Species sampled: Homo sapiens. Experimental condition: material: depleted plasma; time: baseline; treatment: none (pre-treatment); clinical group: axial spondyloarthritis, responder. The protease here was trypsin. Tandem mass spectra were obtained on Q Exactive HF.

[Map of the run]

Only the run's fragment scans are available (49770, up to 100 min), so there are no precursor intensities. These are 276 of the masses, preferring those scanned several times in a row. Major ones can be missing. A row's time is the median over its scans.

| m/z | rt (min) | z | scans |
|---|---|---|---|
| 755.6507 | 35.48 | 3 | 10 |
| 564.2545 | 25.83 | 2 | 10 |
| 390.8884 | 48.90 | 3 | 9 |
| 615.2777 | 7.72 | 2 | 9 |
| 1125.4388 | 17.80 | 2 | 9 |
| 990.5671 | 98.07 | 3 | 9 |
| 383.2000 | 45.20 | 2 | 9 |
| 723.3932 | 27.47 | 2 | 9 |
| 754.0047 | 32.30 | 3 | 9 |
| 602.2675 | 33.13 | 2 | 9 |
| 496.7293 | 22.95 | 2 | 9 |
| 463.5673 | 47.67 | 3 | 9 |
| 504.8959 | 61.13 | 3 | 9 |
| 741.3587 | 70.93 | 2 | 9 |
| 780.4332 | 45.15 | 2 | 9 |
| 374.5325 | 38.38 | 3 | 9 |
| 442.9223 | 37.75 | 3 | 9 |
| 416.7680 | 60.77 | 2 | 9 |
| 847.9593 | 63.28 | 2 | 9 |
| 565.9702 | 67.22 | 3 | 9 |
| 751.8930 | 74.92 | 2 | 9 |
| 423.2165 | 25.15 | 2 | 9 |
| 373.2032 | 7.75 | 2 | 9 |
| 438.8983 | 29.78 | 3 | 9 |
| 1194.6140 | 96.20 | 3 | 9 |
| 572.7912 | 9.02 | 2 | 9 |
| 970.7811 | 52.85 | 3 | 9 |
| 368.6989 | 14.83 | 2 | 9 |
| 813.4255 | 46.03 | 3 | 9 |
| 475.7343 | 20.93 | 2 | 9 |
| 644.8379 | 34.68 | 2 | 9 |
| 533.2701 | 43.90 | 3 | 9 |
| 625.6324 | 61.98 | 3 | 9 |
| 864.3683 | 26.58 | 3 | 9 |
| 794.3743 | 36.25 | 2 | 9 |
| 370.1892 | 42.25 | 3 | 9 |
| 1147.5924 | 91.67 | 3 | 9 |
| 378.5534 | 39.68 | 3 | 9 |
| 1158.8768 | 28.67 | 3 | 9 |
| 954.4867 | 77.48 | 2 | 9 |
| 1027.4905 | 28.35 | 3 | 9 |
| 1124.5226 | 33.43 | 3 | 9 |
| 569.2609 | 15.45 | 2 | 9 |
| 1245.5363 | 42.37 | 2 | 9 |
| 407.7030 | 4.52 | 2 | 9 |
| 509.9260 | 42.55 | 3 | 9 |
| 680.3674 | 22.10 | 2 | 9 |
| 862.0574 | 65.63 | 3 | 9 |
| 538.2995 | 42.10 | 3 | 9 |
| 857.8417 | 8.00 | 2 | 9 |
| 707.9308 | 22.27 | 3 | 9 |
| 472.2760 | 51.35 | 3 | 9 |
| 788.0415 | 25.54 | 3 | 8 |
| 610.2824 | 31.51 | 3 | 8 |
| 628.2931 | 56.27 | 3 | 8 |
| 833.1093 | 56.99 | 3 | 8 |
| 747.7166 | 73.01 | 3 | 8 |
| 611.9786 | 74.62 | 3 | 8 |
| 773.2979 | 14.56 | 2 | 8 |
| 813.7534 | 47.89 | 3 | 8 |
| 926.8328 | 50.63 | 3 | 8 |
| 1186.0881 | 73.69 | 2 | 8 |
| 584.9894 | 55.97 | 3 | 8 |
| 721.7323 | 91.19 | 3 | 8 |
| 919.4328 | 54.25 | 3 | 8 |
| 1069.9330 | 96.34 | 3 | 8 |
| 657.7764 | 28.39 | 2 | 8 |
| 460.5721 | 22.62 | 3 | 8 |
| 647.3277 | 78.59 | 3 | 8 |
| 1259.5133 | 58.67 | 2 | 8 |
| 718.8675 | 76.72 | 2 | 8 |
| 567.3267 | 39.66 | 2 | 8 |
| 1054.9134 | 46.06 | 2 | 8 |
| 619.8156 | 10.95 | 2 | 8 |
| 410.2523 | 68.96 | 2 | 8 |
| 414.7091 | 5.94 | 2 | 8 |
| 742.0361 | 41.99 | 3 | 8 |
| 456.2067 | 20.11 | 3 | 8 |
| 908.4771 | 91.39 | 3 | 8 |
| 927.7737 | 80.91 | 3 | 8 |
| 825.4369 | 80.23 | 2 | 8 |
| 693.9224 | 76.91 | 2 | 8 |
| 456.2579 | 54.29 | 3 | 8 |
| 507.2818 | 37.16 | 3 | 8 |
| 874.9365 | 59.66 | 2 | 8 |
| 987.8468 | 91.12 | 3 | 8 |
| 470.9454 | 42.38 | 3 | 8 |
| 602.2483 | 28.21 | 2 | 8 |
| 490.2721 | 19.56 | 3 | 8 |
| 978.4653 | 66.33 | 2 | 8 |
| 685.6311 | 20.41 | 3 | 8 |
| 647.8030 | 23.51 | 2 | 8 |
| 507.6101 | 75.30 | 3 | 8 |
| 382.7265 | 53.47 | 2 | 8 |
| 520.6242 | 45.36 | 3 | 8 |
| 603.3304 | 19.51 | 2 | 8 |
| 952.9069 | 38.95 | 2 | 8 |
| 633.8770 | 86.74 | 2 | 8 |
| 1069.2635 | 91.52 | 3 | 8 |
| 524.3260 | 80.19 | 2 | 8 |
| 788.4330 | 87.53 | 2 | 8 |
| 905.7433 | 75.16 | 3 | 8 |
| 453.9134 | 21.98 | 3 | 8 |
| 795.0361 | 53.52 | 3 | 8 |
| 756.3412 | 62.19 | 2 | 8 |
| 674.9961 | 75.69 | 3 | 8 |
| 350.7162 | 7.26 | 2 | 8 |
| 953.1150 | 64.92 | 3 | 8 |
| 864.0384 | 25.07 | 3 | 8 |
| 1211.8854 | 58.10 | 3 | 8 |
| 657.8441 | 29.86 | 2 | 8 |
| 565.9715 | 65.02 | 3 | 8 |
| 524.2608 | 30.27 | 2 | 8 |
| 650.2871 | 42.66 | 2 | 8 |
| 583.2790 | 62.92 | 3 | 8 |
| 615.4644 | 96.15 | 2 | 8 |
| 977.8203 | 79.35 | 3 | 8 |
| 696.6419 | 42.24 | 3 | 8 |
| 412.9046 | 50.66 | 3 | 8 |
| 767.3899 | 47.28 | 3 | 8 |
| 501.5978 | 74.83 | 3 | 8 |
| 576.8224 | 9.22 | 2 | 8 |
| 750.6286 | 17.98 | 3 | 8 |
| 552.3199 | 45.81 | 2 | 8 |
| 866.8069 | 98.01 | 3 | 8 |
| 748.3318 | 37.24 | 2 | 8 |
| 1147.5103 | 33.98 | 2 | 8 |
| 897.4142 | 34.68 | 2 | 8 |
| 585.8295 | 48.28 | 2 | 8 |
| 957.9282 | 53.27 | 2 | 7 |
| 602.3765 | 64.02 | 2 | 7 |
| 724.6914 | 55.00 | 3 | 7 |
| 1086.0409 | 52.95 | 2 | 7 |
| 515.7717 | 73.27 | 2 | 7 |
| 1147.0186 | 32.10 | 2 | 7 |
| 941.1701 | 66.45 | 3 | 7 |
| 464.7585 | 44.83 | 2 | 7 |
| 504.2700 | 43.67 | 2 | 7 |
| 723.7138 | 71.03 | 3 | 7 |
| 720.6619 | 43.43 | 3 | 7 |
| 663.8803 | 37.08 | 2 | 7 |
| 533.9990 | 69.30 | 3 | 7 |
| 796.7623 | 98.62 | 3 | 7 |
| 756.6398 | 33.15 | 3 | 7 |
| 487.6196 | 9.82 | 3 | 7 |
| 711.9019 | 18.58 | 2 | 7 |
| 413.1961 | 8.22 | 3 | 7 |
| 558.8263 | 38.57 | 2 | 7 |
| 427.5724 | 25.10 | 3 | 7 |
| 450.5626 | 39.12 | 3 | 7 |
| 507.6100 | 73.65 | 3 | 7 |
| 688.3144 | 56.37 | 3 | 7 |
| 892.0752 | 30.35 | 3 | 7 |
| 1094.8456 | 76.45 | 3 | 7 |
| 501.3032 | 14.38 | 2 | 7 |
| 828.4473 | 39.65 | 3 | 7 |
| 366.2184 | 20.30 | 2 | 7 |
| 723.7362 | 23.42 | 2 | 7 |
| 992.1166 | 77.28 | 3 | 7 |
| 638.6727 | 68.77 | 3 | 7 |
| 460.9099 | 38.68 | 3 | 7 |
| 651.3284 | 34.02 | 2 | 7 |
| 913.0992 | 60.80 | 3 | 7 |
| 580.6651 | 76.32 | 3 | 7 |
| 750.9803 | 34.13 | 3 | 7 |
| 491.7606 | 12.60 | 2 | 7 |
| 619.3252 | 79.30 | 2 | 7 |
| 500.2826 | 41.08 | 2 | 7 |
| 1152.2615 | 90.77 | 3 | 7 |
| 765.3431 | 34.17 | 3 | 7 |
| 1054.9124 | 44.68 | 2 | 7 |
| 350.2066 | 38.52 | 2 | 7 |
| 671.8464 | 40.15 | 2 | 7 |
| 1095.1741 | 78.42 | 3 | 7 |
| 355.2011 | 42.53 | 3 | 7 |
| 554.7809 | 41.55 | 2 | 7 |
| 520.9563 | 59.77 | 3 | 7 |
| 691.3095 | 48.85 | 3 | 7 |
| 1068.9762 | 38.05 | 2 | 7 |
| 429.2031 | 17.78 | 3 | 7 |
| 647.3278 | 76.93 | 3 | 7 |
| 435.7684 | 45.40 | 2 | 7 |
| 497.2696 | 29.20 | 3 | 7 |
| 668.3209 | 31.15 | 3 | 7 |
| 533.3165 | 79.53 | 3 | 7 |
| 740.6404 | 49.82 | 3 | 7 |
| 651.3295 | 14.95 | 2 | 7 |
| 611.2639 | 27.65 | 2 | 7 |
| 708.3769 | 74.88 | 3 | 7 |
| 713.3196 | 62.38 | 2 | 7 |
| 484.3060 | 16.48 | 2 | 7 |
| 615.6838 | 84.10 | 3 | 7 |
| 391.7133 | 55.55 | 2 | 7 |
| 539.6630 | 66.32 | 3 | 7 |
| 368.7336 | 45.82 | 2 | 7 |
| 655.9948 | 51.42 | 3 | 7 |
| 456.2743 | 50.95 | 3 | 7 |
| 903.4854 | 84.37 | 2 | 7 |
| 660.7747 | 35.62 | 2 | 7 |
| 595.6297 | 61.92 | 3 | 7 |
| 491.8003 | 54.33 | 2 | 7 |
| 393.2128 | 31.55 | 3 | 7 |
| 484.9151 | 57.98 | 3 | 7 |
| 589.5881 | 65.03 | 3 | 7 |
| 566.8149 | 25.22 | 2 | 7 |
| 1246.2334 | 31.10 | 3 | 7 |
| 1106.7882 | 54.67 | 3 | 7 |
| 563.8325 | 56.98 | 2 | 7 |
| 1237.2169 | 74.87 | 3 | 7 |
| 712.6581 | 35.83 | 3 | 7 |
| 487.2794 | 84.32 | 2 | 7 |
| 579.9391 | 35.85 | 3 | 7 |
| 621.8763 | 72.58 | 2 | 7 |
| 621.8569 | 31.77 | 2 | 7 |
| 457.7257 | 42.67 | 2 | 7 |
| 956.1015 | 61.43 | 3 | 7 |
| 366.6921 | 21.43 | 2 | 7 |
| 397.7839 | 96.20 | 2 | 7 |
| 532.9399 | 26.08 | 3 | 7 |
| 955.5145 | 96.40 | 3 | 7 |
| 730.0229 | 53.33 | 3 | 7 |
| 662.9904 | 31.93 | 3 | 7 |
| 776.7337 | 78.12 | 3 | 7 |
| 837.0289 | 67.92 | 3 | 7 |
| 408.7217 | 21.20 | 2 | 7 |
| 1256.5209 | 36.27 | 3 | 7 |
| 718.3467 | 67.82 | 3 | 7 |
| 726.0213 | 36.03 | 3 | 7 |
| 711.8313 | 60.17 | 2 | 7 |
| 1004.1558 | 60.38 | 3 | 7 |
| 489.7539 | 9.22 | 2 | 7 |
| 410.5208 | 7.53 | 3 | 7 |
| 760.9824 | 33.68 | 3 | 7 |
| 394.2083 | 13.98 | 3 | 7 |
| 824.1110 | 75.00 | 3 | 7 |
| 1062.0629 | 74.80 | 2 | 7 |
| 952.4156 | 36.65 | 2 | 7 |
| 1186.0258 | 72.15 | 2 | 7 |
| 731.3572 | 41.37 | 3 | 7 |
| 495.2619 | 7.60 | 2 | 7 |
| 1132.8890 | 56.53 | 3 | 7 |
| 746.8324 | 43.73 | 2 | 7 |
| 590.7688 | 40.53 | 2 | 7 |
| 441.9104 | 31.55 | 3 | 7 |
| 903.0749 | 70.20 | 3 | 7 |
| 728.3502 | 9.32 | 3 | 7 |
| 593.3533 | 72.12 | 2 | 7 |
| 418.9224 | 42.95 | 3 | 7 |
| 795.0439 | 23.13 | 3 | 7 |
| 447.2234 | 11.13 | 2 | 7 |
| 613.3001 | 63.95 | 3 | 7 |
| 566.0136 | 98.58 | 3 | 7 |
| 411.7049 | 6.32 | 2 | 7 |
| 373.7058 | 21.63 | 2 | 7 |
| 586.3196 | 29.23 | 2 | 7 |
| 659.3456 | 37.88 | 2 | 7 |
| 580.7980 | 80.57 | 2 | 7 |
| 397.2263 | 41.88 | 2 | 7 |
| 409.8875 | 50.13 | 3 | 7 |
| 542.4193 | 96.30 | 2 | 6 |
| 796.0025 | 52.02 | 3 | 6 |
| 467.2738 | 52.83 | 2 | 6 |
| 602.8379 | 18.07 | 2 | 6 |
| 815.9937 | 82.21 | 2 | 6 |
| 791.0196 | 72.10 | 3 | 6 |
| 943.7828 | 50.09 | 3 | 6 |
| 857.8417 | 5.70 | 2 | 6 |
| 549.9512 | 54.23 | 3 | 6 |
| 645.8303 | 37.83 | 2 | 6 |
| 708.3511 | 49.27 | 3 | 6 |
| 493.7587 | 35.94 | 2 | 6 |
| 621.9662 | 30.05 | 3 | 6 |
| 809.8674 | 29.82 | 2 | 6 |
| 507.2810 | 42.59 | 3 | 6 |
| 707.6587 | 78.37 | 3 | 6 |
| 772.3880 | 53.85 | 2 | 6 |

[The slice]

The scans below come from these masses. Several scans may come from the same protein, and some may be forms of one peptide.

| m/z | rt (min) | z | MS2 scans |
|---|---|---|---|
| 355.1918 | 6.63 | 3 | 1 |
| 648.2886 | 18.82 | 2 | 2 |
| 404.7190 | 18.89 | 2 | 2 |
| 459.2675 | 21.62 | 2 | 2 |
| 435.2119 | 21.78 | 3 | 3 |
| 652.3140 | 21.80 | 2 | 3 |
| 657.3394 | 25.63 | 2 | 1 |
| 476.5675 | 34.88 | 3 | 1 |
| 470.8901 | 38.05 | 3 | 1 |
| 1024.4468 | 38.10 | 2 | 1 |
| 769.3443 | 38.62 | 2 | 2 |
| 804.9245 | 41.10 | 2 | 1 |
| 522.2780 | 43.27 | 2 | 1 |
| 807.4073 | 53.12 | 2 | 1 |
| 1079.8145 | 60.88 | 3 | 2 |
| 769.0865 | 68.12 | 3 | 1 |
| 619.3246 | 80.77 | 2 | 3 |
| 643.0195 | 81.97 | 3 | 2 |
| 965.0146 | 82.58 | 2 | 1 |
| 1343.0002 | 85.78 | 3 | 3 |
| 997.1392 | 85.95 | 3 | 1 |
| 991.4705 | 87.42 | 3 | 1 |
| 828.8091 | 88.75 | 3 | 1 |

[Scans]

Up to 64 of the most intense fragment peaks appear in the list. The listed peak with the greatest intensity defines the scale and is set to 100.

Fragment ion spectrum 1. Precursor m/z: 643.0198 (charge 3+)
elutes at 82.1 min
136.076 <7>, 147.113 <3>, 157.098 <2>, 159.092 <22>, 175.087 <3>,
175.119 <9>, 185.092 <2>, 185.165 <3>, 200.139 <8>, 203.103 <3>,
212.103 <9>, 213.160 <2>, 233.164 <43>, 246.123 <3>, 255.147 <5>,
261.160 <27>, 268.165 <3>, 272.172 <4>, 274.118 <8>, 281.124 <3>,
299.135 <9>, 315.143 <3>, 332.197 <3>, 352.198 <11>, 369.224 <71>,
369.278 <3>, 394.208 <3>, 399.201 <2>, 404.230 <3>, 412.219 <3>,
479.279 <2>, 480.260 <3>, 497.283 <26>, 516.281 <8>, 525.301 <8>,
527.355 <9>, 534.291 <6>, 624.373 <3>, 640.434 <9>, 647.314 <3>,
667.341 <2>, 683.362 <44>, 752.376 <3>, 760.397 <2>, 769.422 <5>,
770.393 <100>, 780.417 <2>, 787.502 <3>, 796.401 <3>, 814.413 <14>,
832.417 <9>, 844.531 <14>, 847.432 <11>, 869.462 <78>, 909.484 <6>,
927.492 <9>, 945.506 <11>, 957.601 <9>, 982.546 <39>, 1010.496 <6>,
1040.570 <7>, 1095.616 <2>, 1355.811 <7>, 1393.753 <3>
Matched peaks: 159.092 = Imm-W, 175.119 = y1, 185.092 = int. TT-H2O, 185.165 = int. LV-CO, 203.103 = int. TT, 212.103 = int. PN, 213.160 = int. LV, 233.164 = a2, 246.123 = int. SW-CO, 255.147 = y2-NH3, 261.160 = b2, 272.172 = y2, 274.118 = int. SW, 281.124 = int. PNS-H2O, 299.135 = int. PNS, 315.143 = int. WQ, 332.197 = b3, 352.198 = y3-NH3, 369.224 = y3, 412.219 = int. PNSL, 480.260 = y4-NH3, 497.283 = y4, 516.281 = b5-H2O, 525.301 = int. PNSLL, 534.291 = b5, 624.373 = int. PNSLLV, 683.362 = y5, 770.393 = y6, 814.413 = b8-H2O, 832.417 = b8, 869.462 = y7, 927.492 = b9-H2O, 945.506 = b9, 982.546 = y8, 1040.570 = b10-H2O, 1393.753 = y12
Ranking:
1. FLATTPNSLLVSWQPPR - firm, 99%
Protein: Fibronectin (FN1, P02751)

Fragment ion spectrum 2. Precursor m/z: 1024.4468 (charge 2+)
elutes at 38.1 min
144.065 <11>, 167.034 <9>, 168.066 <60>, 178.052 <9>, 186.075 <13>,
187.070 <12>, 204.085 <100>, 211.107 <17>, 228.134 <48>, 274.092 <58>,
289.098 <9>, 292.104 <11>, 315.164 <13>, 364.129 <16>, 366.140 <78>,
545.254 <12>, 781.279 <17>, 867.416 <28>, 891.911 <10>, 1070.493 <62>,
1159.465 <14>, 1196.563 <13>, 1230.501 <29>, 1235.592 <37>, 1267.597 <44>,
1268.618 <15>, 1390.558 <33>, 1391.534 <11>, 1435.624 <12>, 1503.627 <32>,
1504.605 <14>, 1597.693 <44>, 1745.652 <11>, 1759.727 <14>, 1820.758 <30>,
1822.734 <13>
Matched peaks: 187.070 = y2-NH3, 211.107 = b2-NH3, 228.134 = b2, 315.164 = b3, 364.129 = y3, 545.254 = b5, 781.279 = y8, 1159.465 = y12, 1196.563 = b11, 1230.501 = y13, 1267.597 = b12, 1390.558 = y14, 1503.627 = y15, 1820.758 = y18
Ranking:
1. VQSTELC[Carbamidomethyl]AGHLAGGTDSC[Carbamidomethyl]QG - good, 90%
Protein: Plasminogen (PLG, P00747)

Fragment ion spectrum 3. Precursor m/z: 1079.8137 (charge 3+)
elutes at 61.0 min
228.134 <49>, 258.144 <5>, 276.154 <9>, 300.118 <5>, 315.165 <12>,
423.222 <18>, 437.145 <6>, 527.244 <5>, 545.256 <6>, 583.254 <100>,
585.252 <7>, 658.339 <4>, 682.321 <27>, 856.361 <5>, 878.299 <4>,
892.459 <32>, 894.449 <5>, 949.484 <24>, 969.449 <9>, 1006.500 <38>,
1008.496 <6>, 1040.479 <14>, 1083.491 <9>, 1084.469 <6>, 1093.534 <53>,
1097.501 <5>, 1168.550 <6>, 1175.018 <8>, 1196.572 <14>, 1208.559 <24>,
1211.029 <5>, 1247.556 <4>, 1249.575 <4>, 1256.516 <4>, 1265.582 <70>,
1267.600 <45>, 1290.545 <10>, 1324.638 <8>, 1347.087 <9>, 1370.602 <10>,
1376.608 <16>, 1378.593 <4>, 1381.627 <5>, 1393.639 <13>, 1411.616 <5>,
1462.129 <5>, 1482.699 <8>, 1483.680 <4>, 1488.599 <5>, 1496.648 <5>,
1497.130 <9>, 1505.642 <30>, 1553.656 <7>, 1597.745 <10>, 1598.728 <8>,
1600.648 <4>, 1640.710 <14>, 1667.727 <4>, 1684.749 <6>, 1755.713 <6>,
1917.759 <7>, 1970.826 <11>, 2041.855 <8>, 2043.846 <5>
Against scan 2, the neutral mass is about 1189.54 Da heavier. Shared peaks include scan 2's b2, b3, b5, b11 and b12. Moved by the same mass: scan 2's y3 to 1553.656 (y14 here), y8 to 1970.826 (y19 here).
Matched peaks: 228.134 = b2, 258.144 = y2-H2O, 276.154 = y2, 315.165 = b3, 423.222 = y3, 437.145 = int. C[Carbamidomethyl]FE, 527.244 = b5-H2O, 545.256 = b5, 583.254 = y4, 658.339 = b6, 682.321 = y5, 892.459 = y7, 949.484 = y8, 1006.500 = y9, 1083.491 = b10, 1093.534 = y10, 1175.018 = y23++, 1196.572 = b11, 1208.559 = y11, 1247.556 = y12-H2O, 1265.582 = y12, 1267.600 = b12, 1290.545 = y25++, 1324.638 = b13, 1347.087 = y26++, 1376.608 = y13-NH3, 1393.639 = y13, 1411.616 = y27++, 1462.129 = y28++, 1482.699 = b15, 1496.648 = y29-H2O++, 1497.130 = y29-NH3++, 1505.642 = y29++, 1553.656 = y14, 1597.745 = b16, 1640.710 = y15, 1667.727 = b17-NH3, 1684.749 = b17, 1755.713 = y16, 1970.826 = y19, 2041.855 = y20
Ranking:
1. VQSTELC[Carbamidomethyl]AGHLAGGTDSC[Carbamidomethyl]QGDSGGPLVC[Carbamidomethyl]FEK - firm, 99%
Protein: Plasminogen (PLG, P00747)

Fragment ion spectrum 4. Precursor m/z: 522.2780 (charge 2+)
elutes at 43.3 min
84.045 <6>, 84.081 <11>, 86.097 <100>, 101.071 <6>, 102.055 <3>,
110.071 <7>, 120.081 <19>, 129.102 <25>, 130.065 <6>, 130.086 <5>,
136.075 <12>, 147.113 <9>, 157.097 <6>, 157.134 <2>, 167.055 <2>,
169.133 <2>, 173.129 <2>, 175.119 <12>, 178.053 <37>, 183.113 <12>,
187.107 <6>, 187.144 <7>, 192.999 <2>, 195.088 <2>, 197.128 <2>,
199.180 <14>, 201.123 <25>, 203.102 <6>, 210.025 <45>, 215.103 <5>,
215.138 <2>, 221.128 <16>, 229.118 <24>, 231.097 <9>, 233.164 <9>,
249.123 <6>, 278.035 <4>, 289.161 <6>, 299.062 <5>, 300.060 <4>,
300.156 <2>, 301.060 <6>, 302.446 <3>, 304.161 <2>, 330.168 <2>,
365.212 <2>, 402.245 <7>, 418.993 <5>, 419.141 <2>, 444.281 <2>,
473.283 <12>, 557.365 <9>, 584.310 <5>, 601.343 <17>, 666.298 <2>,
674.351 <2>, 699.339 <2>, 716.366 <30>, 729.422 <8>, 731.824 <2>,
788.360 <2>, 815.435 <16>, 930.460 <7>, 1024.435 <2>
Matched peaks: 84.045 = Imm-Q-NH3, 86.097 = Imm-L/I, 101.071 = Imm-Q, 175.119 = y1, 187.107 = int. DV-CO, 201.123 = a2, 215.103 = int. DV, 229.118 = b2, 289.161 = y2, 402.245 = y3, 473.283 = y4, 584.310 = y5-NH3, 601.343 = y5, 699.339 = y6-NH3, 716.366 = y6, 815.435 = y7, 930.460 = y8
Ranking:
1. LDVDQALNR - firm, 99%
Protein: Sex hormone-binding globulin (SHBG, P04278)

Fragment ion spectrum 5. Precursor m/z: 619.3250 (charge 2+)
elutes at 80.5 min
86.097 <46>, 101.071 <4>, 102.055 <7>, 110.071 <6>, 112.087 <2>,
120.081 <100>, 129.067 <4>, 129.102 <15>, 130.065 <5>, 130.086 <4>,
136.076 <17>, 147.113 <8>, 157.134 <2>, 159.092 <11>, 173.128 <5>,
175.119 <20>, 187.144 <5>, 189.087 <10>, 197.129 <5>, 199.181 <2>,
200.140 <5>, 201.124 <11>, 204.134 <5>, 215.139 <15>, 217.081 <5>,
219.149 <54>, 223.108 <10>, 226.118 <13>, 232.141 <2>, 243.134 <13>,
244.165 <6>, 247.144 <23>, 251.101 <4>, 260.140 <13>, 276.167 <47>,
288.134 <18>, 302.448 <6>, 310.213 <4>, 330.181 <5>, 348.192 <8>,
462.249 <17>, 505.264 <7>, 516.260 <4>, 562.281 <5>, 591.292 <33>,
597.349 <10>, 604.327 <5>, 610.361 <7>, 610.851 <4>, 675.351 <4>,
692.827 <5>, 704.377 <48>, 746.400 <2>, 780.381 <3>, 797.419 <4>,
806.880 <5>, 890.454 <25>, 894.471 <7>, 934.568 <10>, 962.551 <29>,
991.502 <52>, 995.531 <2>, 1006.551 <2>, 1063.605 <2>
Matched peaks: 86.097 = Imm-L/I, 102.055 = Imm-E, 112.087 = Imm-R-NH3, 120.081 = Imm-F, 159.092 = Imm-W, 173.128 = int. VT-CO, 175.119 = y1, 201.124 = int. VT, 215.139 = int. IE-CO, 219.149 = a2, 243.134 = int. IE, 247.144 = b2, 260.140 = int. TW-CO, 288.134 = int. TW, 330.181 = b3-H2O, 348.192 = b3, 462.249 = y4, 516.260 = b4-H2O, 591.292 = y5, 704.377 = y6, 890.454 = y7, 991.502 = y8
Ranking:
1. FVTWIEGVMR - firm, 99%
Protein: Plasminogen (PLG, P00747)

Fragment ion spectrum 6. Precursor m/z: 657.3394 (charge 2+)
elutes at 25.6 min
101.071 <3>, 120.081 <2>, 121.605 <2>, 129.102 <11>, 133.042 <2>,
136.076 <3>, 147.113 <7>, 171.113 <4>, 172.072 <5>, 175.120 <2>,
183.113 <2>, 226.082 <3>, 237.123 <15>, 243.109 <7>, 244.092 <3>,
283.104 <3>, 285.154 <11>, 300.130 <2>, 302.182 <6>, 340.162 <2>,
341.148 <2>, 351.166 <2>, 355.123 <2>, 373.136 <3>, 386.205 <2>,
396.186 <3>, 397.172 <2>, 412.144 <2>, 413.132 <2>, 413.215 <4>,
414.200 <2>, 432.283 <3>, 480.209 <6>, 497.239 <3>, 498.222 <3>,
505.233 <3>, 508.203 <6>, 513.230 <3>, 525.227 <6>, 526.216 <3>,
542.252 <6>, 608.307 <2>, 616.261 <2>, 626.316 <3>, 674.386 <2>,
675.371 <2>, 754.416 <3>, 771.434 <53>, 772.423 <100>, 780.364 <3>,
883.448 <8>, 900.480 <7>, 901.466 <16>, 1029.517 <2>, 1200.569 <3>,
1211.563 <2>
Matched peaks: 101.071 = Imm-Q, 129.102 = y1-H2O, 147.113 = y1, 171.113 = b2, 172.072 = int. GN, 243.109 = int. NQ, 244.092 = int. GGQ[Deamidated], 285.154 = b3, 300.130 = int. GNQ, 341.148 = int. EPGG, 396.186 = b4-NH3, 413.215 = b4, 432.283 = y4, 513.230 = int. PGGQ[Deamidated]TA, 525.227 = b5-NH3, 542.252 = b5, 675.371 = y7, 754.416 = y8-H2O, 772.423 = y8, 883.448 = y9-H2O, 901.466 = y9, 1029.517 = y10
Ranking:
1. LGNQEPGGQ[Deamidated]TALK - good, 85%
2. LGNQ[Deamidated]EPGGQTALK - speculative, 5%
The fragments leave the site open.
Protein: Alpha-2-antiplasmin (SERPINF2, P08697)

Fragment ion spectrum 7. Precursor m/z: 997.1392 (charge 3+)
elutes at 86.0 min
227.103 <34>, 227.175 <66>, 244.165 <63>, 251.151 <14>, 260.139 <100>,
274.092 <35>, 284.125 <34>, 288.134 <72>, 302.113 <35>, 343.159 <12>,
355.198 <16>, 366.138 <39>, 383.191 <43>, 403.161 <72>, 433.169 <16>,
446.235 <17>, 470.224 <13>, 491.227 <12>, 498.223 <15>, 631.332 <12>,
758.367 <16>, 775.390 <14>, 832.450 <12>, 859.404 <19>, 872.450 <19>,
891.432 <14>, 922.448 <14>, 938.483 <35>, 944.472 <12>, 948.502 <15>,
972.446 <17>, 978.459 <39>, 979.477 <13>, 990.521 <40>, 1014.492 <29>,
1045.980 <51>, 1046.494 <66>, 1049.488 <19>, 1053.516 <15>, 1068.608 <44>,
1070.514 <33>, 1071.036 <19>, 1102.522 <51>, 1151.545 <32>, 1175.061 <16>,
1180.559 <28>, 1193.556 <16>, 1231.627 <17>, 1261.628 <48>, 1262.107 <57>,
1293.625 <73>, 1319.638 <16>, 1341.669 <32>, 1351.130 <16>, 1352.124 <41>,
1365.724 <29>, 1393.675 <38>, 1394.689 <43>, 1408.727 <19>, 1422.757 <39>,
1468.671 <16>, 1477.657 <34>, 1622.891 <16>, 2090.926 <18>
Matched peaks: 260.139 = a2, 284.125 = int. PEG, 288.134 = b2, 383.191 = int. PEGV, 403.161 = b3, 938.483 = y7, 972.446 = y16++, 1045.980 = y17++, 1053.516 = y8, 1102.522 = y18++, 1180.559 = y20++, 1293.625 = y22++, 1351.130 = y23++, 1393.675 = y11, 1394.689 = y11 isotope, 2090.926 = y17
Ranking:
1. TWDPEGVIFYGDTNPKDDWFM[Oxidation]LGLR with an M+1 precursor - fair, 75%
2. TWDPEGVIFYGDTNPKDDW[Oxidation]FMLGLR with an M+1 precursor - speculative, 15%
The fragments leave the site open.
Protein: Sex hormone-binding globulin (SHBG, P04278)

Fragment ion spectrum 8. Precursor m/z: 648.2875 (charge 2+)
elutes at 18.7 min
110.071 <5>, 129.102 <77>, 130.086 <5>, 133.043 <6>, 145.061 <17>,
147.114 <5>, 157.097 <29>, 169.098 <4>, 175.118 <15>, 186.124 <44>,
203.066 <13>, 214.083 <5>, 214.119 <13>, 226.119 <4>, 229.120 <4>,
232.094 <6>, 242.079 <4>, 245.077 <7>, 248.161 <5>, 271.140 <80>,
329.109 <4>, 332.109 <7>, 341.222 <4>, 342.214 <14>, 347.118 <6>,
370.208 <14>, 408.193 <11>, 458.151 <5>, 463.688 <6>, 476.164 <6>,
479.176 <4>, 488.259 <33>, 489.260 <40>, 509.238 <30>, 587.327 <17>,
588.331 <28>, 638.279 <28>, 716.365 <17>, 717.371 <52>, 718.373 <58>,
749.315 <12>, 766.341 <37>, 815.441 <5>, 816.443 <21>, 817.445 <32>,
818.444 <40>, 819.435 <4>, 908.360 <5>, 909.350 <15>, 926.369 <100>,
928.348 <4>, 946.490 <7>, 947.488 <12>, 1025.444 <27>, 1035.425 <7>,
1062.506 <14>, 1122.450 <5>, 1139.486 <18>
Matched peaks: 129.102 = a2, 130.086 = y1-NH3, 133.043 = Imm-C(cam), 147.114 = y1, 157.097 = b2, 186.124 = int. VN-CO, 214.119 = int. VN, 248.161 = y2, 271.140 = b3, 342.214 = a4, 370.208 = b4, 408.193 = y3, 463.688 = y7++, 509.238 = y4, 638.279 = y5, 749.315 = y6-NH3, 766.341 = y6, 908.360 = y7-H2O, 909.350 = y7-NH3, 926.369 = y7, 1025.444 = y8, 1122.450 = y9-NH3, 1139.486 = y9
Ranking:
1. GVNVC[Carbamidomethyl]QETC[Carbamidomethyl]TK - firm, 99%
Protein: Plasma kallikrein (KLKB1, P03952)

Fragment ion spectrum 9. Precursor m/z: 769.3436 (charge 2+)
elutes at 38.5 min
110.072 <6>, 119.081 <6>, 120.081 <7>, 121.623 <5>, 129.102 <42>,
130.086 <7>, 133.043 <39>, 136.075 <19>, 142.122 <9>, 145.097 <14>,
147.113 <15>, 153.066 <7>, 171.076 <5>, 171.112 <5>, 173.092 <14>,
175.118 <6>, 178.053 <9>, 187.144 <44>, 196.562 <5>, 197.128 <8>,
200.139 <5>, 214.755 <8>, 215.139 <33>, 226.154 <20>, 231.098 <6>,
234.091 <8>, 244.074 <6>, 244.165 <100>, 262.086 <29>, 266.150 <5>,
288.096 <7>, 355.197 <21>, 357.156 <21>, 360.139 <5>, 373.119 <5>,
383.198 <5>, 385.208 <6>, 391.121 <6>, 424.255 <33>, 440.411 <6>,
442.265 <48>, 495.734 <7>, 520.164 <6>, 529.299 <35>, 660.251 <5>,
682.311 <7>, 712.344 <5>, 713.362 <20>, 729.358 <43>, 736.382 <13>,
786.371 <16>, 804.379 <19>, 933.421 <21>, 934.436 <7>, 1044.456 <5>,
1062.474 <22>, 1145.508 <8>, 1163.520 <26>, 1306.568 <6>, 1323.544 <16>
Matched peaks: 129.102 = y1-H2O, 130.086 = y1-NH3, 133.043 = Imm-C(cam), 147.113 = y1, 187.144 = a2, 197.128 = b2-H2O, 215.139 = b2, 226.154 = y2-H2O, 231.098 = int. TE, 234.091 = int. TC[Carbamidomethyl]-CO, 244.074 = int. TC[Carbamidomethyl]-H2O, 244.165 = y2, 262.086 = int. TC[Carbamidomethyl], 357.156 = b3-H2O, 360.139 = int. TEE, 424.255 = y4-H2O, 442.265 = y4, 529.299 = y5, 729.358 = y6-H2O, 786.371 = y7-H2O, 804.379 = y7, 933.421 = y8, 1044.456 = y9-H2O, 1062.474 = y9, 1145.508 = y10-H2O, 1163.520 = y10, 1323.544 = y11
Ranking:
1. ITC[Carbamidomethyl]TEEGW[Dioxidation]SPTPK - good, 90%
Protein: Complement factor H-related protein 1 (CFHR1, Q03591) (or a close relative)

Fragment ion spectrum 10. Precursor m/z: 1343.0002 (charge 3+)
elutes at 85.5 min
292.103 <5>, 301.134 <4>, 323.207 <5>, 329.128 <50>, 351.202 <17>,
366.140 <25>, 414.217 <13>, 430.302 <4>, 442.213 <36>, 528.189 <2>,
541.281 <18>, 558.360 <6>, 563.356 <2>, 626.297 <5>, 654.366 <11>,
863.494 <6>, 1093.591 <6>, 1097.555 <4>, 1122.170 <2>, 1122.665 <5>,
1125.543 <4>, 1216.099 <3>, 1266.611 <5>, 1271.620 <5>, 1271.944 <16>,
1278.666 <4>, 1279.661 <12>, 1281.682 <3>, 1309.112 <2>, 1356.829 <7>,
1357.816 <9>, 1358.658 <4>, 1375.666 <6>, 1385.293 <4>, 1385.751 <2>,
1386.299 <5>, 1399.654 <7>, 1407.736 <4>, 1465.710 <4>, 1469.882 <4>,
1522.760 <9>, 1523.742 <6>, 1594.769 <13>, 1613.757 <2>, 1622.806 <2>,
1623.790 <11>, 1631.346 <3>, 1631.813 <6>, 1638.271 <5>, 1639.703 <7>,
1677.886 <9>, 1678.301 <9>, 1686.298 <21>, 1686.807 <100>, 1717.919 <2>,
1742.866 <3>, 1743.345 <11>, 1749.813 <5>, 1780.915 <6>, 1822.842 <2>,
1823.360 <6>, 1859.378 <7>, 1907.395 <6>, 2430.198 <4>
Matched peaks: 329.128 = int. PAC[Carbamidomethyl], 430.302 = y4, 442.213 = int. IPAC[Carbamidomethyl], 541.281 = b5, 558.360 = y6, 626.297 = int. PAC[Carbamidomethyl]LPS, 654.366 = b6, 863.494 = y9, 1093.591 = y11, 1271.944 = y35+++, 1279.661 = y13, 1465.710 = y14, 1522.760 = y15, 1594.769 = y29++, 1623.790 = y16, 1638.271 = y30++, 1678.301 = y31-NH3++, 1686.807 = y31++, 1743.345 = y32++, 1823.360 = y33++, 1907.395 = y35++, 2430.198 = y22
Ranking:
1. VIPAC[Carbamidomethyl]LPSPNYVVADRTEC[Carbamidomethyl]FITGWGETQ[Deamidated]GTFGAGLLK with an M+1 precursor - good, 90%
Protein: Plasminogen (PLG, P00747)

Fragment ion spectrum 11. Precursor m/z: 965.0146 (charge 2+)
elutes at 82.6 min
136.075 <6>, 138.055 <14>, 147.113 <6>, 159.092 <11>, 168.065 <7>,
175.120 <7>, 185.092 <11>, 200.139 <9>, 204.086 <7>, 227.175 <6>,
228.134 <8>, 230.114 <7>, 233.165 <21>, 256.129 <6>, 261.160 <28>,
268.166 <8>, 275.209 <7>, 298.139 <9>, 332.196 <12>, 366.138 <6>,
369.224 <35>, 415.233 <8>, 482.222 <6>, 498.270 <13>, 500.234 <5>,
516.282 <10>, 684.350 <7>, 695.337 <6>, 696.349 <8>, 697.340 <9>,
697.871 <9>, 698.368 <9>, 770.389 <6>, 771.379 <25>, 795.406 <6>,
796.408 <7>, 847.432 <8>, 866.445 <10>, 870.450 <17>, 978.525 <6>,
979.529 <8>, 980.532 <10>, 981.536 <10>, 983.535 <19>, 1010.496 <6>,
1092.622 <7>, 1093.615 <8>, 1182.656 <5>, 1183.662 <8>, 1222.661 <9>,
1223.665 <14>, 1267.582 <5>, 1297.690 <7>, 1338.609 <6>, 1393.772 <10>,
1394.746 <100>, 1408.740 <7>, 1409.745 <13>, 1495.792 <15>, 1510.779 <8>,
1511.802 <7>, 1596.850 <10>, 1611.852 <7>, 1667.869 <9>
Matched peaks: 159.092 = Imm-W, 175.120 = y1, 227.175 = int. LL, 233.165 = a2, 261.160 = b2, 332.196 = b3, 369.224 = y3, 415.233 = b4-H2O, 498.270 = y4, 516.282 = b5-H2O, 684.350 = y5, 697.871 = y12++, 698.368 = y12++ isotope, 771.379 = y6, 870.450 = y7, 983.535 = y8, 1183.662 = y10, 1297.690 = y11, 1394.746 = y12, 1495.792 = y13, 1596.850 = y14, 1667.869 = y15
Ranking:
1. FLATTPNSLLVSWQ[Deamidated]PPR with an M+1 precursor - good, 90%
Protein: Fibronectin (FN1, P02751)

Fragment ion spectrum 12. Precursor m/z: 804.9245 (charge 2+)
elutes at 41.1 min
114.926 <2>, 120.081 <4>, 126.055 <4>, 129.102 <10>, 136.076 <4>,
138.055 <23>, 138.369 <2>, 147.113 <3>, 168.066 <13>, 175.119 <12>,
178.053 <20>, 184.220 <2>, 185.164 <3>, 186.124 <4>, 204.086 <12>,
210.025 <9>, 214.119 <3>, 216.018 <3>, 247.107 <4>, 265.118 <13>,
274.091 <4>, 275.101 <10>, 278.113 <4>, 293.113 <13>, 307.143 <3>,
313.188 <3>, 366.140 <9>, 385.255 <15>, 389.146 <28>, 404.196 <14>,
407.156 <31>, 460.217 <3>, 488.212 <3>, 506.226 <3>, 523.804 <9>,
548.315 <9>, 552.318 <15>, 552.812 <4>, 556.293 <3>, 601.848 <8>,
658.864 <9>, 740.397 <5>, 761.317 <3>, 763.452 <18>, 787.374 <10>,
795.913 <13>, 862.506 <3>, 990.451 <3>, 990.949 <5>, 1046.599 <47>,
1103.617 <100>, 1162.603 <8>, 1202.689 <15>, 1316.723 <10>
Matched peaks: 136.076 = Imm-Y, 175.119 = y1, 186.124 = int. NV-CO, 214.119 = int. NV, 265.118 = a2, 275.101 = b2-H2O, 278.113 = int. YN, 293.113 = b2, 385.255 = y3, 389.146 = b3-H2O, 407.156 = b3, 488.212 = b4-H2O, 506.226 = b4, 523.804 = y9++, 548.315 = y4, 552.318 = y10++, 601.848 = y11++, 658.864 = y12++, 740.397 = y13++, 763.452 = y6, 795.913 = prec-H2O++, 862.506 = y7, 1046.599 = y9, 1103.617 = y10, 1202.689 = y11, 1316.723 = y12
Ranking:
1. Q[Deamidated]YNVGPSVSKYPLR - firm, 99%
Protein: Fibronectin (FN1, P02751)

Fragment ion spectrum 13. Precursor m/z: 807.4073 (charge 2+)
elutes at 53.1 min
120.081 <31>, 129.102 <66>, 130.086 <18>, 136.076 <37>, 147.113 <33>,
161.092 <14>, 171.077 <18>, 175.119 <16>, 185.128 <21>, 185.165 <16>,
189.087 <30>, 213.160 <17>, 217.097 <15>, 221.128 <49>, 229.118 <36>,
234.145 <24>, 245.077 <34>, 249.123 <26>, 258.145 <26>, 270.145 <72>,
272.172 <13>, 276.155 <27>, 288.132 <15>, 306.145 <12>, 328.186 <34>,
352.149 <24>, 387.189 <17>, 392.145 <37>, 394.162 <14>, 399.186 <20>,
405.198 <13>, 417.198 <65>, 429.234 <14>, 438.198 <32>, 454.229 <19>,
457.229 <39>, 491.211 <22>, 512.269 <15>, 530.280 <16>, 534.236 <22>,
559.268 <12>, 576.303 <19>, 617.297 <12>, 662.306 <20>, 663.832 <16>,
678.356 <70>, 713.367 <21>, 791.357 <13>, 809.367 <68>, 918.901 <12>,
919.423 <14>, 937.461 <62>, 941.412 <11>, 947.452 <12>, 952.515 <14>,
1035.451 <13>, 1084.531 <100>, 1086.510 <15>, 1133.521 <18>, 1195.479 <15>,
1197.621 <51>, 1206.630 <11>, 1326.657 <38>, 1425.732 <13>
Matched peaks: 120.081 = Imm-F, 129.102 = y1-H2O, 130.086 = y1-NH3, 147.113 = y1, 161.092 = a2, 171.077 = b2-H2O, 189.087 = b2, 229.118 = int. VE, 258.145 = y2-H2O, 270.145 = b3-H2O, 276.155 = y2, 387.189 = y3-H2O, 399.186 = b4-H2O, 405.198 = y3, 417.198 = b4, 512.269 = b5-H2O, 530.280 = b5, 534.236 = y4, 662.306 = y5, 663.832 = y10++, 713.367 = y11++, 791.357 = y6-H2O, 809.367 = y6, 937.461 = y7, 952.515 = b8, 1084.531 = y8, 1197.621 = y9, 1326.657 = y10, 1425.732 = y11
Ranking:
1. STVELFKFQEEEK - firm, 99%
Protein: Serum paraoxonase/arylesterase 1 (PON1, P27169)

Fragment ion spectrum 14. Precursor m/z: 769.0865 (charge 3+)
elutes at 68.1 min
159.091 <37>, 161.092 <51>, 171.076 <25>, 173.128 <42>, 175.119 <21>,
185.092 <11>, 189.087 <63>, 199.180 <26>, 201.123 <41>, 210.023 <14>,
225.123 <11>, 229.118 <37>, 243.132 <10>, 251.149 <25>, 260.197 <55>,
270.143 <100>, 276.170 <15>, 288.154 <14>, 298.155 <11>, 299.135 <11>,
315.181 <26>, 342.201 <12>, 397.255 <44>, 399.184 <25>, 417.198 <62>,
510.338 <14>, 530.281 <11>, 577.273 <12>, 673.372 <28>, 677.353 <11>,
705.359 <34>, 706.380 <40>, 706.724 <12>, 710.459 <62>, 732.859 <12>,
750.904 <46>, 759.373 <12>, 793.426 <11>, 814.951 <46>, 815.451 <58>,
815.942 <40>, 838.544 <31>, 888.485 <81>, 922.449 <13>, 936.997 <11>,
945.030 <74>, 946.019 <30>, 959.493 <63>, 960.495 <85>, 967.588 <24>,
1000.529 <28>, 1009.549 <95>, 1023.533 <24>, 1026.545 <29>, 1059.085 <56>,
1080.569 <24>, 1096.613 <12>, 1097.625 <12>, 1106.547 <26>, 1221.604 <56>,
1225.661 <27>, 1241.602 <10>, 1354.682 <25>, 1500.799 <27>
Against scan 13, this peptide measures about 691.44 Da heavier. Shared peaks include scan 13's b2, b4 and b5. Moved by the same mass, divided by the ion's charge: that scan's y1 to 838.544 (y7 here), y2 to 967.588 (y8 here), y4 to 1225.661 (y10 here), y6 to 1500.799 (y12 here), y10++ to 1009.549 (y16++ here).
Matched peaks: 161.092 = a2, 171.076 = b2-H2O, 173.128 = int. TV-CO, 189.087 = b2, 201.123 = int. TV, 225.123 = int. EL-H2O, 229.118 = int. VE, 243.132 = int. EL, 251.149 = int. LH, 260.197 = y2, 270.143 = b3-H2O, 276.170 = int. FK, 288.154 = b3, 342.201 = int. VEL, 397.255 = y3, 399.184 = b4-H2O, 417.198 = b4, 510.338 = y4, 530.281 = b5, 673.372 = y16+++, 677.353 = b6, 710.459 = y6, 750.904 = y12++, 814.951 = y13++, 815.451 = y13++ isotope, 838.544 = y7, 888.485 = y14++, 945.030 = y15++, 967.588 = y8, 1009.549 = y16++, 1023.533 = b17++, 1059.085 = y17++, 1080.569 = b9, 1225.661 = y10, 1500.799 = y12
Ranking:
1. STVELFKFQEEEKSLLHLK - firm, 99%
Protein: Serum paraoxonase/arylesterase 1 (PON1, P27169)

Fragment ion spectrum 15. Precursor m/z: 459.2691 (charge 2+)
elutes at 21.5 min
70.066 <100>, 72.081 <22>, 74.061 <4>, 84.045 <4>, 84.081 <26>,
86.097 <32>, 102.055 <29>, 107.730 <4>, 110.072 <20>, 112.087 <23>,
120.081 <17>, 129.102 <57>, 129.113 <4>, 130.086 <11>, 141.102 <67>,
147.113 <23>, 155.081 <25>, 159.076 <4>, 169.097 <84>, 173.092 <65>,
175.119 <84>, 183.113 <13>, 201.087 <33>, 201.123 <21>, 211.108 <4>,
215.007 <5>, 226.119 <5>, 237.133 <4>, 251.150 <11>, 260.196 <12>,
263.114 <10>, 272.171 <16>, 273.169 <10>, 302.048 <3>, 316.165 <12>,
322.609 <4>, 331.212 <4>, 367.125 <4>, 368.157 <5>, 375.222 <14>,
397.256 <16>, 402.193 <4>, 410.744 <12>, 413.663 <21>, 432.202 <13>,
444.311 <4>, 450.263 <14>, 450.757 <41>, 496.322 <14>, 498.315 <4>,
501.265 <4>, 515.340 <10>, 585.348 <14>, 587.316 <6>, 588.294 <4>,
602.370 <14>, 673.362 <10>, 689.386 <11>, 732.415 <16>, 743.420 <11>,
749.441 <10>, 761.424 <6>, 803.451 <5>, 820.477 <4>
Matched peaks: 70.066 = Imm-P, 86.097 = Imm-L/I, 112.087 = Imm-R-NH3, 120.081 = Imm-F, 129.113 = Imm-R, 141.102 = a2, 159.076 = int. SA, 169.097 = b2, 175.119 = y1, 316.165 = b3, 375.222 = y6++, 410.744 = y7++, 450.263 = prec-H2O++, 450.757 = prec-NH3++, 498.315 = y4-NH3, 515.340 = y4, 585.348 = y5-NH3, 587.316 = b6, 602.370 = y5, 732.415 = y6-NH3, 743.420 = b7, 749.441 = y6, 803.451 = y7-NH3, 820.477 = y7
Ranking:
1. PAFSAIRR - firm, 99%
Protein: Complement C1q subcomponent subunit A (C1QA, P02745)

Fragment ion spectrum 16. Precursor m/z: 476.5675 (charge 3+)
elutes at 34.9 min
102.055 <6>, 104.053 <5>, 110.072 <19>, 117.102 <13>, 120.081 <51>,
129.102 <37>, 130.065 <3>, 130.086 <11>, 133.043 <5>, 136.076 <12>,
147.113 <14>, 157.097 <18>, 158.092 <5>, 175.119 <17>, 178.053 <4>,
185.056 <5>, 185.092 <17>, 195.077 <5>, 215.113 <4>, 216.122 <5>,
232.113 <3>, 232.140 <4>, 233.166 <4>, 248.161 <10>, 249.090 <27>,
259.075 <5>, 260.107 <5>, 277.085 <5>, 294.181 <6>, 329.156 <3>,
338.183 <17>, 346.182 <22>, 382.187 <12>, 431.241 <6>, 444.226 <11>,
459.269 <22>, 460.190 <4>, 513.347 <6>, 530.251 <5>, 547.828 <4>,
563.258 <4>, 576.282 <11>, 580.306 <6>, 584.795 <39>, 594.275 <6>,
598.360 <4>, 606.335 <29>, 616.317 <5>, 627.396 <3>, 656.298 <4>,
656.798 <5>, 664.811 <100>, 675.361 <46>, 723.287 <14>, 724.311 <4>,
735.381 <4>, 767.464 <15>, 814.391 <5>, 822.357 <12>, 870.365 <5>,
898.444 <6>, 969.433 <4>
Matched peaks: 102.055 = Imm-E, 120.081 = Imm-F, 133.043 = Imm-C(cam), 136.076 = Imm-Y, 158.092 = y1-NH3, 175.119 = y1, 215.113 = y2-NH3, 232.113 = a2, 232.140 = y2, 260.107 = b2, 329.156 = y3-NH3, 346.182 = y3, 459.269 = y4, 530.251 = b4, 563.258 = int. NRYE, 576.282 = y9-NH3++, 584.795 = y9++, 606.335 = y5, 656.298 = y10-NH3++, 656.798 = y10-NH3++ isotope, 664.811 = y10++, 735.381 = y6, 822.357 = b6, 898.444 = y7, 969.433 = b7
Ranking:
1. VC[Carbamidomethyl]NRYEFLNGR - firm, 99%
Protein: Plasminogen (PLG, P00747)

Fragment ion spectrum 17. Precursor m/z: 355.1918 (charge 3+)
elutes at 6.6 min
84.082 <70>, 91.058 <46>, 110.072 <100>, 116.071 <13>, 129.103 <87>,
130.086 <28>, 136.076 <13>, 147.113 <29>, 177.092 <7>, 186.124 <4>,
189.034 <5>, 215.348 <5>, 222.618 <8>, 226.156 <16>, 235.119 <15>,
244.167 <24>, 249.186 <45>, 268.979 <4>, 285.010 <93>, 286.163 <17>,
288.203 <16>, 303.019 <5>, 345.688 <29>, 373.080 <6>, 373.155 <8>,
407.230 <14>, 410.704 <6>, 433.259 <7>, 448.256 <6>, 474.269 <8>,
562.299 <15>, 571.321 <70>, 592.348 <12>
Matched peaks: 84.082 = Imm-K-NH3, 129.103 = b2++, 130.086 = y1-NH3, 147.113 = y1, 226.156 = y2-H2O, 244.167 = y2, 410.704 = b7++, 448.256 = y4
Ranking:
1. KKM[Oxidation]DPGFPK - good, 85%
2. other - speculative, 15%
Protein: 72 kDa type IV collagenase (MMP2, P08253)

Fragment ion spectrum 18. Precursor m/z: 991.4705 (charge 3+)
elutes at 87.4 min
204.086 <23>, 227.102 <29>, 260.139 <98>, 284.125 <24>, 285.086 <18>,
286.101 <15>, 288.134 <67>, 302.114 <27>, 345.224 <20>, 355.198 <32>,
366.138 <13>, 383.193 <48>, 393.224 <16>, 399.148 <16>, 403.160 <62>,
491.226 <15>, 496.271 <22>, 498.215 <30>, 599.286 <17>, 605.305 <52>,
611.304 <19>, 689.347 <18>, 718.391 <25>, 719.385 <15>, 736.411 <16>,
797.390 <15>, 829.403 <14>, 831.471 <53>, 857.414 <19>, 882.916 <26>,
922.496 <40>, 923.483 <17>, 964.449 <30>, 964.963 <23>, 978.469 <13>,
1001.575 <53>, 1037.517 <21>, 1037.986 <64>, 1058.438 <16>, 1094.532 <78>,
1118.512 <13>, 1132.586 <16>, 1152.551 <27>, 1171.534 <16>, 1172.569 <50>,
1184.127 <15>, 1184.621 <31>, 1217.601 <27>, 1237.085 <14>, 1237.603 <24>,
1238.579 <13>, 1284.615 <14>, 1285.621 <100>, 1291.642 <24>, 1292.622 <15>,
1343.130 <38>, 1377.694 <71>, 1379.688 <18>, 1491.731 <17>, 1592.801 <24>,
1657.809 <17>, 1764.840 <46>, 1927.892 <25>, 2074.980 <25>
Matched peaks: 227.102 = int. PE, 260.139 = a2, 284.125 = int. PEG, 288.134 = b2, 302.114 = int. WD, 345.224 = y3, 383.193 = int. PEGV, 399.148 = int. DPEG, 403.160 = b3, 496.271 = int. PEGVI, 689.347 = y11++, 719.385 = y6-NH3, 736.411 = y6, 857.414 = y22+++, 882.916 = y15++, 922.496 = y7, 964.449 = y16++, 1037.517 = y8, 1037.986 = y17++, 1094.532 = y18++, 1152.551 = y9, 1172.569 = y20++, 1237.085 = y21++, 1285.621 = y22++, 1343.130 = y23++, 1377.694 = y11, 1491.731 = y12, 1592.801 = y13, 1764.840 = y15, 1927.892 = y16, 2074.980 = y17
Ranking:
1. TWDPEGVIFYGDTNPKDDWFMLGLR - firm, 99%
Protein: Sex hormone-binding globulin (SHBG, P04278)

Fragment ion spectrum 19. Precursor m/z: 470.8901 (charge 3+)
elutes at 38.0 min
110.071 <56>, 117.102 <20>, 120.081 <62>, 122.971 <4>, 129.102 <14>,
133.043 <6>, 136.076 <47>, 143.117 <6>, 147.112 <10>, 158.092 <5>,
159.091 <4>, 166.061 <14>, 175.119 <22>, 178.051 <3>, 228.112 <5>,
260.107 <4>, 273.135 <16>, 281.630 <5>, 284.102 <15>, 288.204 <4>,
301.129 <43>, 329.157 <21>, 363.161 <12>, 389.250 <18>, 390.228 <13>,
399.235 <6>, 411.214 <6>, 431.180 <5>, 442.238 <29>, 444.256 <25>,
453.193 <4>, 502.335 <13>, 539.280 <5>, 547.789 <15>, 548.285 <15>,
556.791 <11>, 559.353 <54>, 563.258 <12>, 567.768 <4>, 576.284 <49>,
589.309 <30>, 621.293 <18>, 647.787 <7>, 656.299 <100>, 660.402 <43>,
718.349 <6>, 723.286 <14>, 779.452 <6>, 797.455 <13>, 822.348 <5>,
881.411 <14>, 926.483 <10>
Compared with scan 16, the neutral mass is about 17.03 Da lighter. Shared peaks include that scan's b2, b6 and y1. Moved by the same mass: that scan's y3 to 329.157, y4 to 442.238, y5 to 589.309, y6 to 718.349, y7 to 881.411.
Matched peaks: 120.081 = Imm-F, 133.043 = Imm-C(cam), 136.076 = Imm-Y, 158.092 = y1-NH3, 175.119 = y1, 260.107 = b2, 329.157 = y3, 431.180 = int. C[Carbamidomethyl]NR, 442.238 = y4, 563.258 = int. NRYE, 567.768 = y9-NH3++, 576.284 = y9++, 589.309 = y5, 647.787 = y10-NH3++, 656.299 = y10++, 718.349 = y6, 822.348 = b6, 881.411 = y7
Ranking:
1. VC[Carbamidomethyl]NRYEFLN[Ammonia-loss]GR - fair, 70%
2. other - speculative, 30%
Protein: Plasminogen (PLG, P00747), if the peptide is right

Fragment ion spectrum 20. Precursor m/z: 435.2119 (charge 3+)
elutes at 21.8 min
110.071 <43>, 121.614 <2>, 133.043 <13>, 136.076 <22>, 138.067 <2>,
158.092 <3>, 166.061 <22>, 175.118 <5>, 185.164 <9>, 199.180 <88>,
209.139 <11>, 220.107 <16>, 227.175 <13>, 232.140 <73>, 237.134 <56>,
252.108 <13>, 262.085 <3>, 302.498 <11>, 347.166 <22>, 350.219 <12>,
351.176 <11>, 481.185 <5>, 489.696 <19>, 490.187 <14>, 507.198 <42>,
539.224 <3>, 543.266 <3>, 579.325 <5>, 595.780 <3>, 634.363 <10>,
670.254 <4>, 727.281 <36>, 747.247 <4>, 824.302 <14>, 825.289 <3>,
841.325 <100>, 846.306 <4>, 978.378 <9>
Matched peaks: 110.071 = Imm-H, 133.043 = Imm-C(cam), 136.076 = Imm-Y, 158.092 = y1-NH3, 175.118 = y1, 199.180 = a2, 209.139 = int. VH-CO, 227.175 = b2, 232.140 = y2, 237.134 = int. VH, 252.108 = int. HN, 347.166 = y3, 350.219 = int. IVH, 351.176 = int. VHN, 481.185 = y8-NH3++, 489.696 = y8++, 507.198 = y4, 539.224 = y9++, 634.363 = b6, 670.254 = y5, 727.281 = y6, 824.302 = y7-NH3, 841.325 = y7, 978.378 = y8
Ranking:
1. LIVHNGYC[Carbamidomethyl]DGR - firm, 99%
Protein: Retinol-binding protein 4 (RBP4, P02753)

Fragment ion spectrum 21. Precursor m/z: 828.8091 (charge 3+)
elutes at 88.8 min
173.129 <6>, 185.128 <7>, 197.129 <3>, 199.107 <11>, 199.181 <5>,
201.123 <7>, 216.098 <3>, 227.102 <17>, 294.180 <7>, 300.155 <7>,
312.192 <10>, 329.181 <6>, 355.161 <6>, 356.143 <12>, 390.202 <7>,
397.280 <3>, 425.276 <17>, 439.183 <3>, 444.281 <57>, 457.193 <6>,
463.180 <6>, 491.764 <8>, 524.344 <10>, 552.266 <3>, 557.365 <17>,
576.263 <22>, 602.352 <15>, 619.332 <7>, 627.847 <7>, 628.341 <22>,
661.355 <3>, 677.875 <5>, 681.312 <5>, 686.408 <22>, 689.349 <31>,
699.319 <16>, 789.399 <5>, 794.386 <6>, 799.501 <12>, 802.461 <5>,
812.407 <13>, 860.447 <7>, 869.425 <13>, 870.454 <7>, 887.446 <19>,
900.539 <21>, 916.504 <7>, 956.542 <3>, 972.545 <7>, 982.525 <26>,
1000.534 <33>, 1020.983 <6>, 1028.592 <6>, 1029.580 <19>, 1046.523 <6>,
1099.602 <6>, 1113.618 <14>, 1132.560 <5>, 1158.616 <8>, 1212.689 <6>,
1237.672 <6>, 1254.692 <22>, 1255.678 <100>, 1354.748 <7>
Matched peaks: none
Ranking: no confident match

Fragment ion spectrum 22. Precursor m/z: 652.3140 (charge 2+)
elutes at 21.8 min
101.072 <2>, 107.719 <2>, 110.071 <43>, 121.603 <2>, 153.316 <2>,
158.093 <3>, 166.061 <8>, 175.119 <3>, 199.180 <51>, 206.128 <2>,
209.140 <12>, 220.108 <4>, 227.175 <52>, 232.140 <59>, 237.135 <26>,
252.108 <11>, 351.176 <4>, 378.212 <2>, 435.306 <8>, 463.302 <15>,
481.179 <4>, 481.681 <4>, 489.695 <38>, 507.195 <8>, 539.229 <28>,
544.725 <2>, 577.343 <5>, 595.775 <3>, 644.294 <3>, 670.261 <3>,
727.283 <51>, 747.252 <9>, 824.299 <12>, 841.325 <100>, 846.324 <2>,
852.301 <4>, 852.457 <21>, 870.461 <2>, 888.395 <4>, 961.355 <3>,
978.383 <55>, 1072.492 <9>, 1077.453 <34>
Same neutral mass as scan 20, in a different charge state and at about the same time. Shared peaks include that scan's y2, y4, y5, y6, y7, y8, y8++ and y9++.
Matched peaks: 110.071 = Imm-H, 158.093 = y1-NH3, 175.119 = y1, 199.180 = a2, 209.140 = int. VH-CO, 227.175 = b2, 232.140 = y2, 237.135 = int. VH, 252.108 = int. HN, 351.176 = int. VHN, 435.306 = a4, 463.302 = b4, 481.179 = y8-NH3++, 481.681 = y8-NH3++ isotope, 489.695 = y8++, 507.195 = y4, 539.229 = y9++, 577.343 = b5, 595.775 = y10++, 670.261 = y5, 727.283 = y6, 824.299 = y7-NH3, 841.325 = y7, 961.355 = y8-NH3, 978.383 = y8, 1072.492 = b9, 1077.453 = y9
Ranking:
1. LIVHNGYC[Carbamidomethyl]DGR - firm, 99%
Protein: Retinol-binding protein 4 (RBP4, P02753)

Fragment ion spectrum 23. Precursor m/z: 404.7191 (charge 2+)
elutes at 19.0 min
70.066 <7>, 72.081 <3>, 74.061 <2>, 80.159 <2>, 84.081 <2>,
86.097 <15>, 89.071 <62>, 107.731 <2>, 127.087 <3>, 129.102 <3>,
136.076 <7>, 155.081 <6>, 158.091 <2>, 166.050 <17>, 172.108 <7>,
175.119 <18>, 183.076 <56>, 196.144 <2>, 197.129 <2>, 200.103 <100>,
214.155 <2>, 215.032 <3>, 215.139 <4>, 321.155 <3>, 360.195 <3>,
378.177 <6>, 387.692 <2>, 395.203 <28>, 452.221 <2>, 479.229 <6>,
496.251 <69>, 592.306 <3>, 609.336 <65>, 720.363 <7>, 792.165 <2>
Matched peaks: 74.061 = Imm-T, 86.097 = Imm-L/I, 136.076 = Imm-Y, 158.091 = y1-NH3, 172.108 = a2, 175.119 = y1, 183.076 = b2-NH3, 197.129 = int. IT-H2O, 200.103 = b2, 215.139 = int. IT, 321.155 = y2-NH3, 360.195 = y6-H2O++, 378.177 = y3-NH3, 395.203 = y3, 479.229 = y4-NH3, 496.251 = y4, 592.306 = y5-NH3, 609.336 = y5, 720.363 = y6-NH3
Ranking:
1. AQITGYR - fair, 75%
2. other - speculative, 25%
Protein: Fibronectin (FN1, P02751), if the peptide is right

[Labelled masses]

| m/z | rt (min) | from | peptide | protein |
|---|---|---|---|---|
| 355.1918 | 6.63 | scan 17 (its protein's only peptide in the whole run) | KKM[Oxidation]DPGFPK | MMP2 (rests on one peptide) |
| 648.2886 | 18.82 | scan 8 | GVNVC[Carbamidomethyl]QETC[Carbamidomethyl]TK | KLKB1 |
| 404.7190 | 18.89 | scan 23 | AQITGYR (uncertain) | FN1, if the peptide is right |
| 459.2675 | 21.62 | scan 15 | PAFSAIRR | C1QA |
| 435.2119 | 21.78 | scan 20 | LIVHNGYC[Carbamidomethyl]DGR | RBP4 |
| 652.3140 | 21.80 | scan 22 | LIVHNGYC[Carbamidomethyl]DGR | RBP4 |
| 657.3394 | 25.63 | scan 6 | LGNQEPGGQ[Deamidated]TALK (site uncertain) | SERPINF2 |
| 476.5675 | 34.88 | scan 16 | VC[Carbamidomethyl]NRYEFLNGR | PLG |
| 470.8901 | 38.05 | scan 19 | VC[Carbamidomethyl]NRYEFLN[Ammonia-loss]GR (uncertain) | PLG, if the peptide is right |
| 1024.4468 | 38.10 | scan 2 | VQSTELC[Carbamidomethyl]AGHLAGGTDSC[Carbamidomethyl]QG | PLG |
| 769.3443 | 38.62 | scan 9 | ITC[Carbamidomethyl]TEEGW[Dioxidation]SPTPK | CFHR1 (or a close relative) |
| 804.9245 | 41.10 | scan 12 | Q[Deamidated]YNVGPSVSKYPLR | FN1 |
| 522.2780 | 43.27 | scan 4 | LDVDQALNR | SHBG |
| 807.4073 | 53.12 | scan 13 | STVELFKFQEEEK | PON1 |
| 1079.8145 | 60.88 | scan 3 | VQSTELC[Carbamidomethyl]AGHLAGGTDSC[Carbamidomethyl]QGDSGGPLVC[Carbamidomethyl]FEK | PLG |
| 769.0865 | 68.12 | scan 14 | STVELFKFQEEEKSLLHLK | PON1 |
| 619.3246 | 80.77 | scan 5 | FVTWIEGVMR | PLG |
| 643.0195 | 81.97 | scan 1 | FLATTPNSLLVSWQPPR | FN1 |
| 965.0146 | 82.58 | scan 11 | FLATTPNSLLVSWQ[Deamidated]PPR with an M+1 precursor | FN1 |
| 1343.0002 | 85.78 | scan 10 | VIPAC[Carbamidomethyl]LPSPNYVVADRTEC[Carbamidomethyl]FITGWGETQ[Deamidated]GTFGAGLLK with an M+1 precursor | PLG |
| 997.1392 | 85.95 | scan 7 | TWDPEGVIFYGDTNPKDDWFM[Oxidation]LGLR with an M+1 precursor (site uncertain) | SHBG |
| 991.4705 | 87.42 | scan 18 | TWDPEGVIFYGDTNPKDDWFMLGLR | SHBG |
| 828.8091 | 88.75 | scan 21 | unknown | - |

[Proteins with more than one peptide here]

- Scans 1, 11 and 12: 2 peptides of Fibronectin (FN1, P02751). These scans cover residues 1041-1054 and 2002-2018 of its 2477 residues. Scan 23 may belong here too.
- Scans 2, 3, 5, 10 and 16: 5 peptides of Plasminogen (PLG, P00747). These scans cover residues 681-717, 728-769 and 799-808 of its 810 residues. Scan 19 may belong here too.
- Scans 4, 7 and 18: 2 peptides of Sex hormone-binding globulin (SHBG, P04278). These scans cover residues 77-101 and 373-381 of its 402 residues.
- Scans 13 and 14: 2 peptides of Serum paraoxonase/arylesterase 1 (PON1, P27169). These scans cover residues 139-157 of its 355 residues.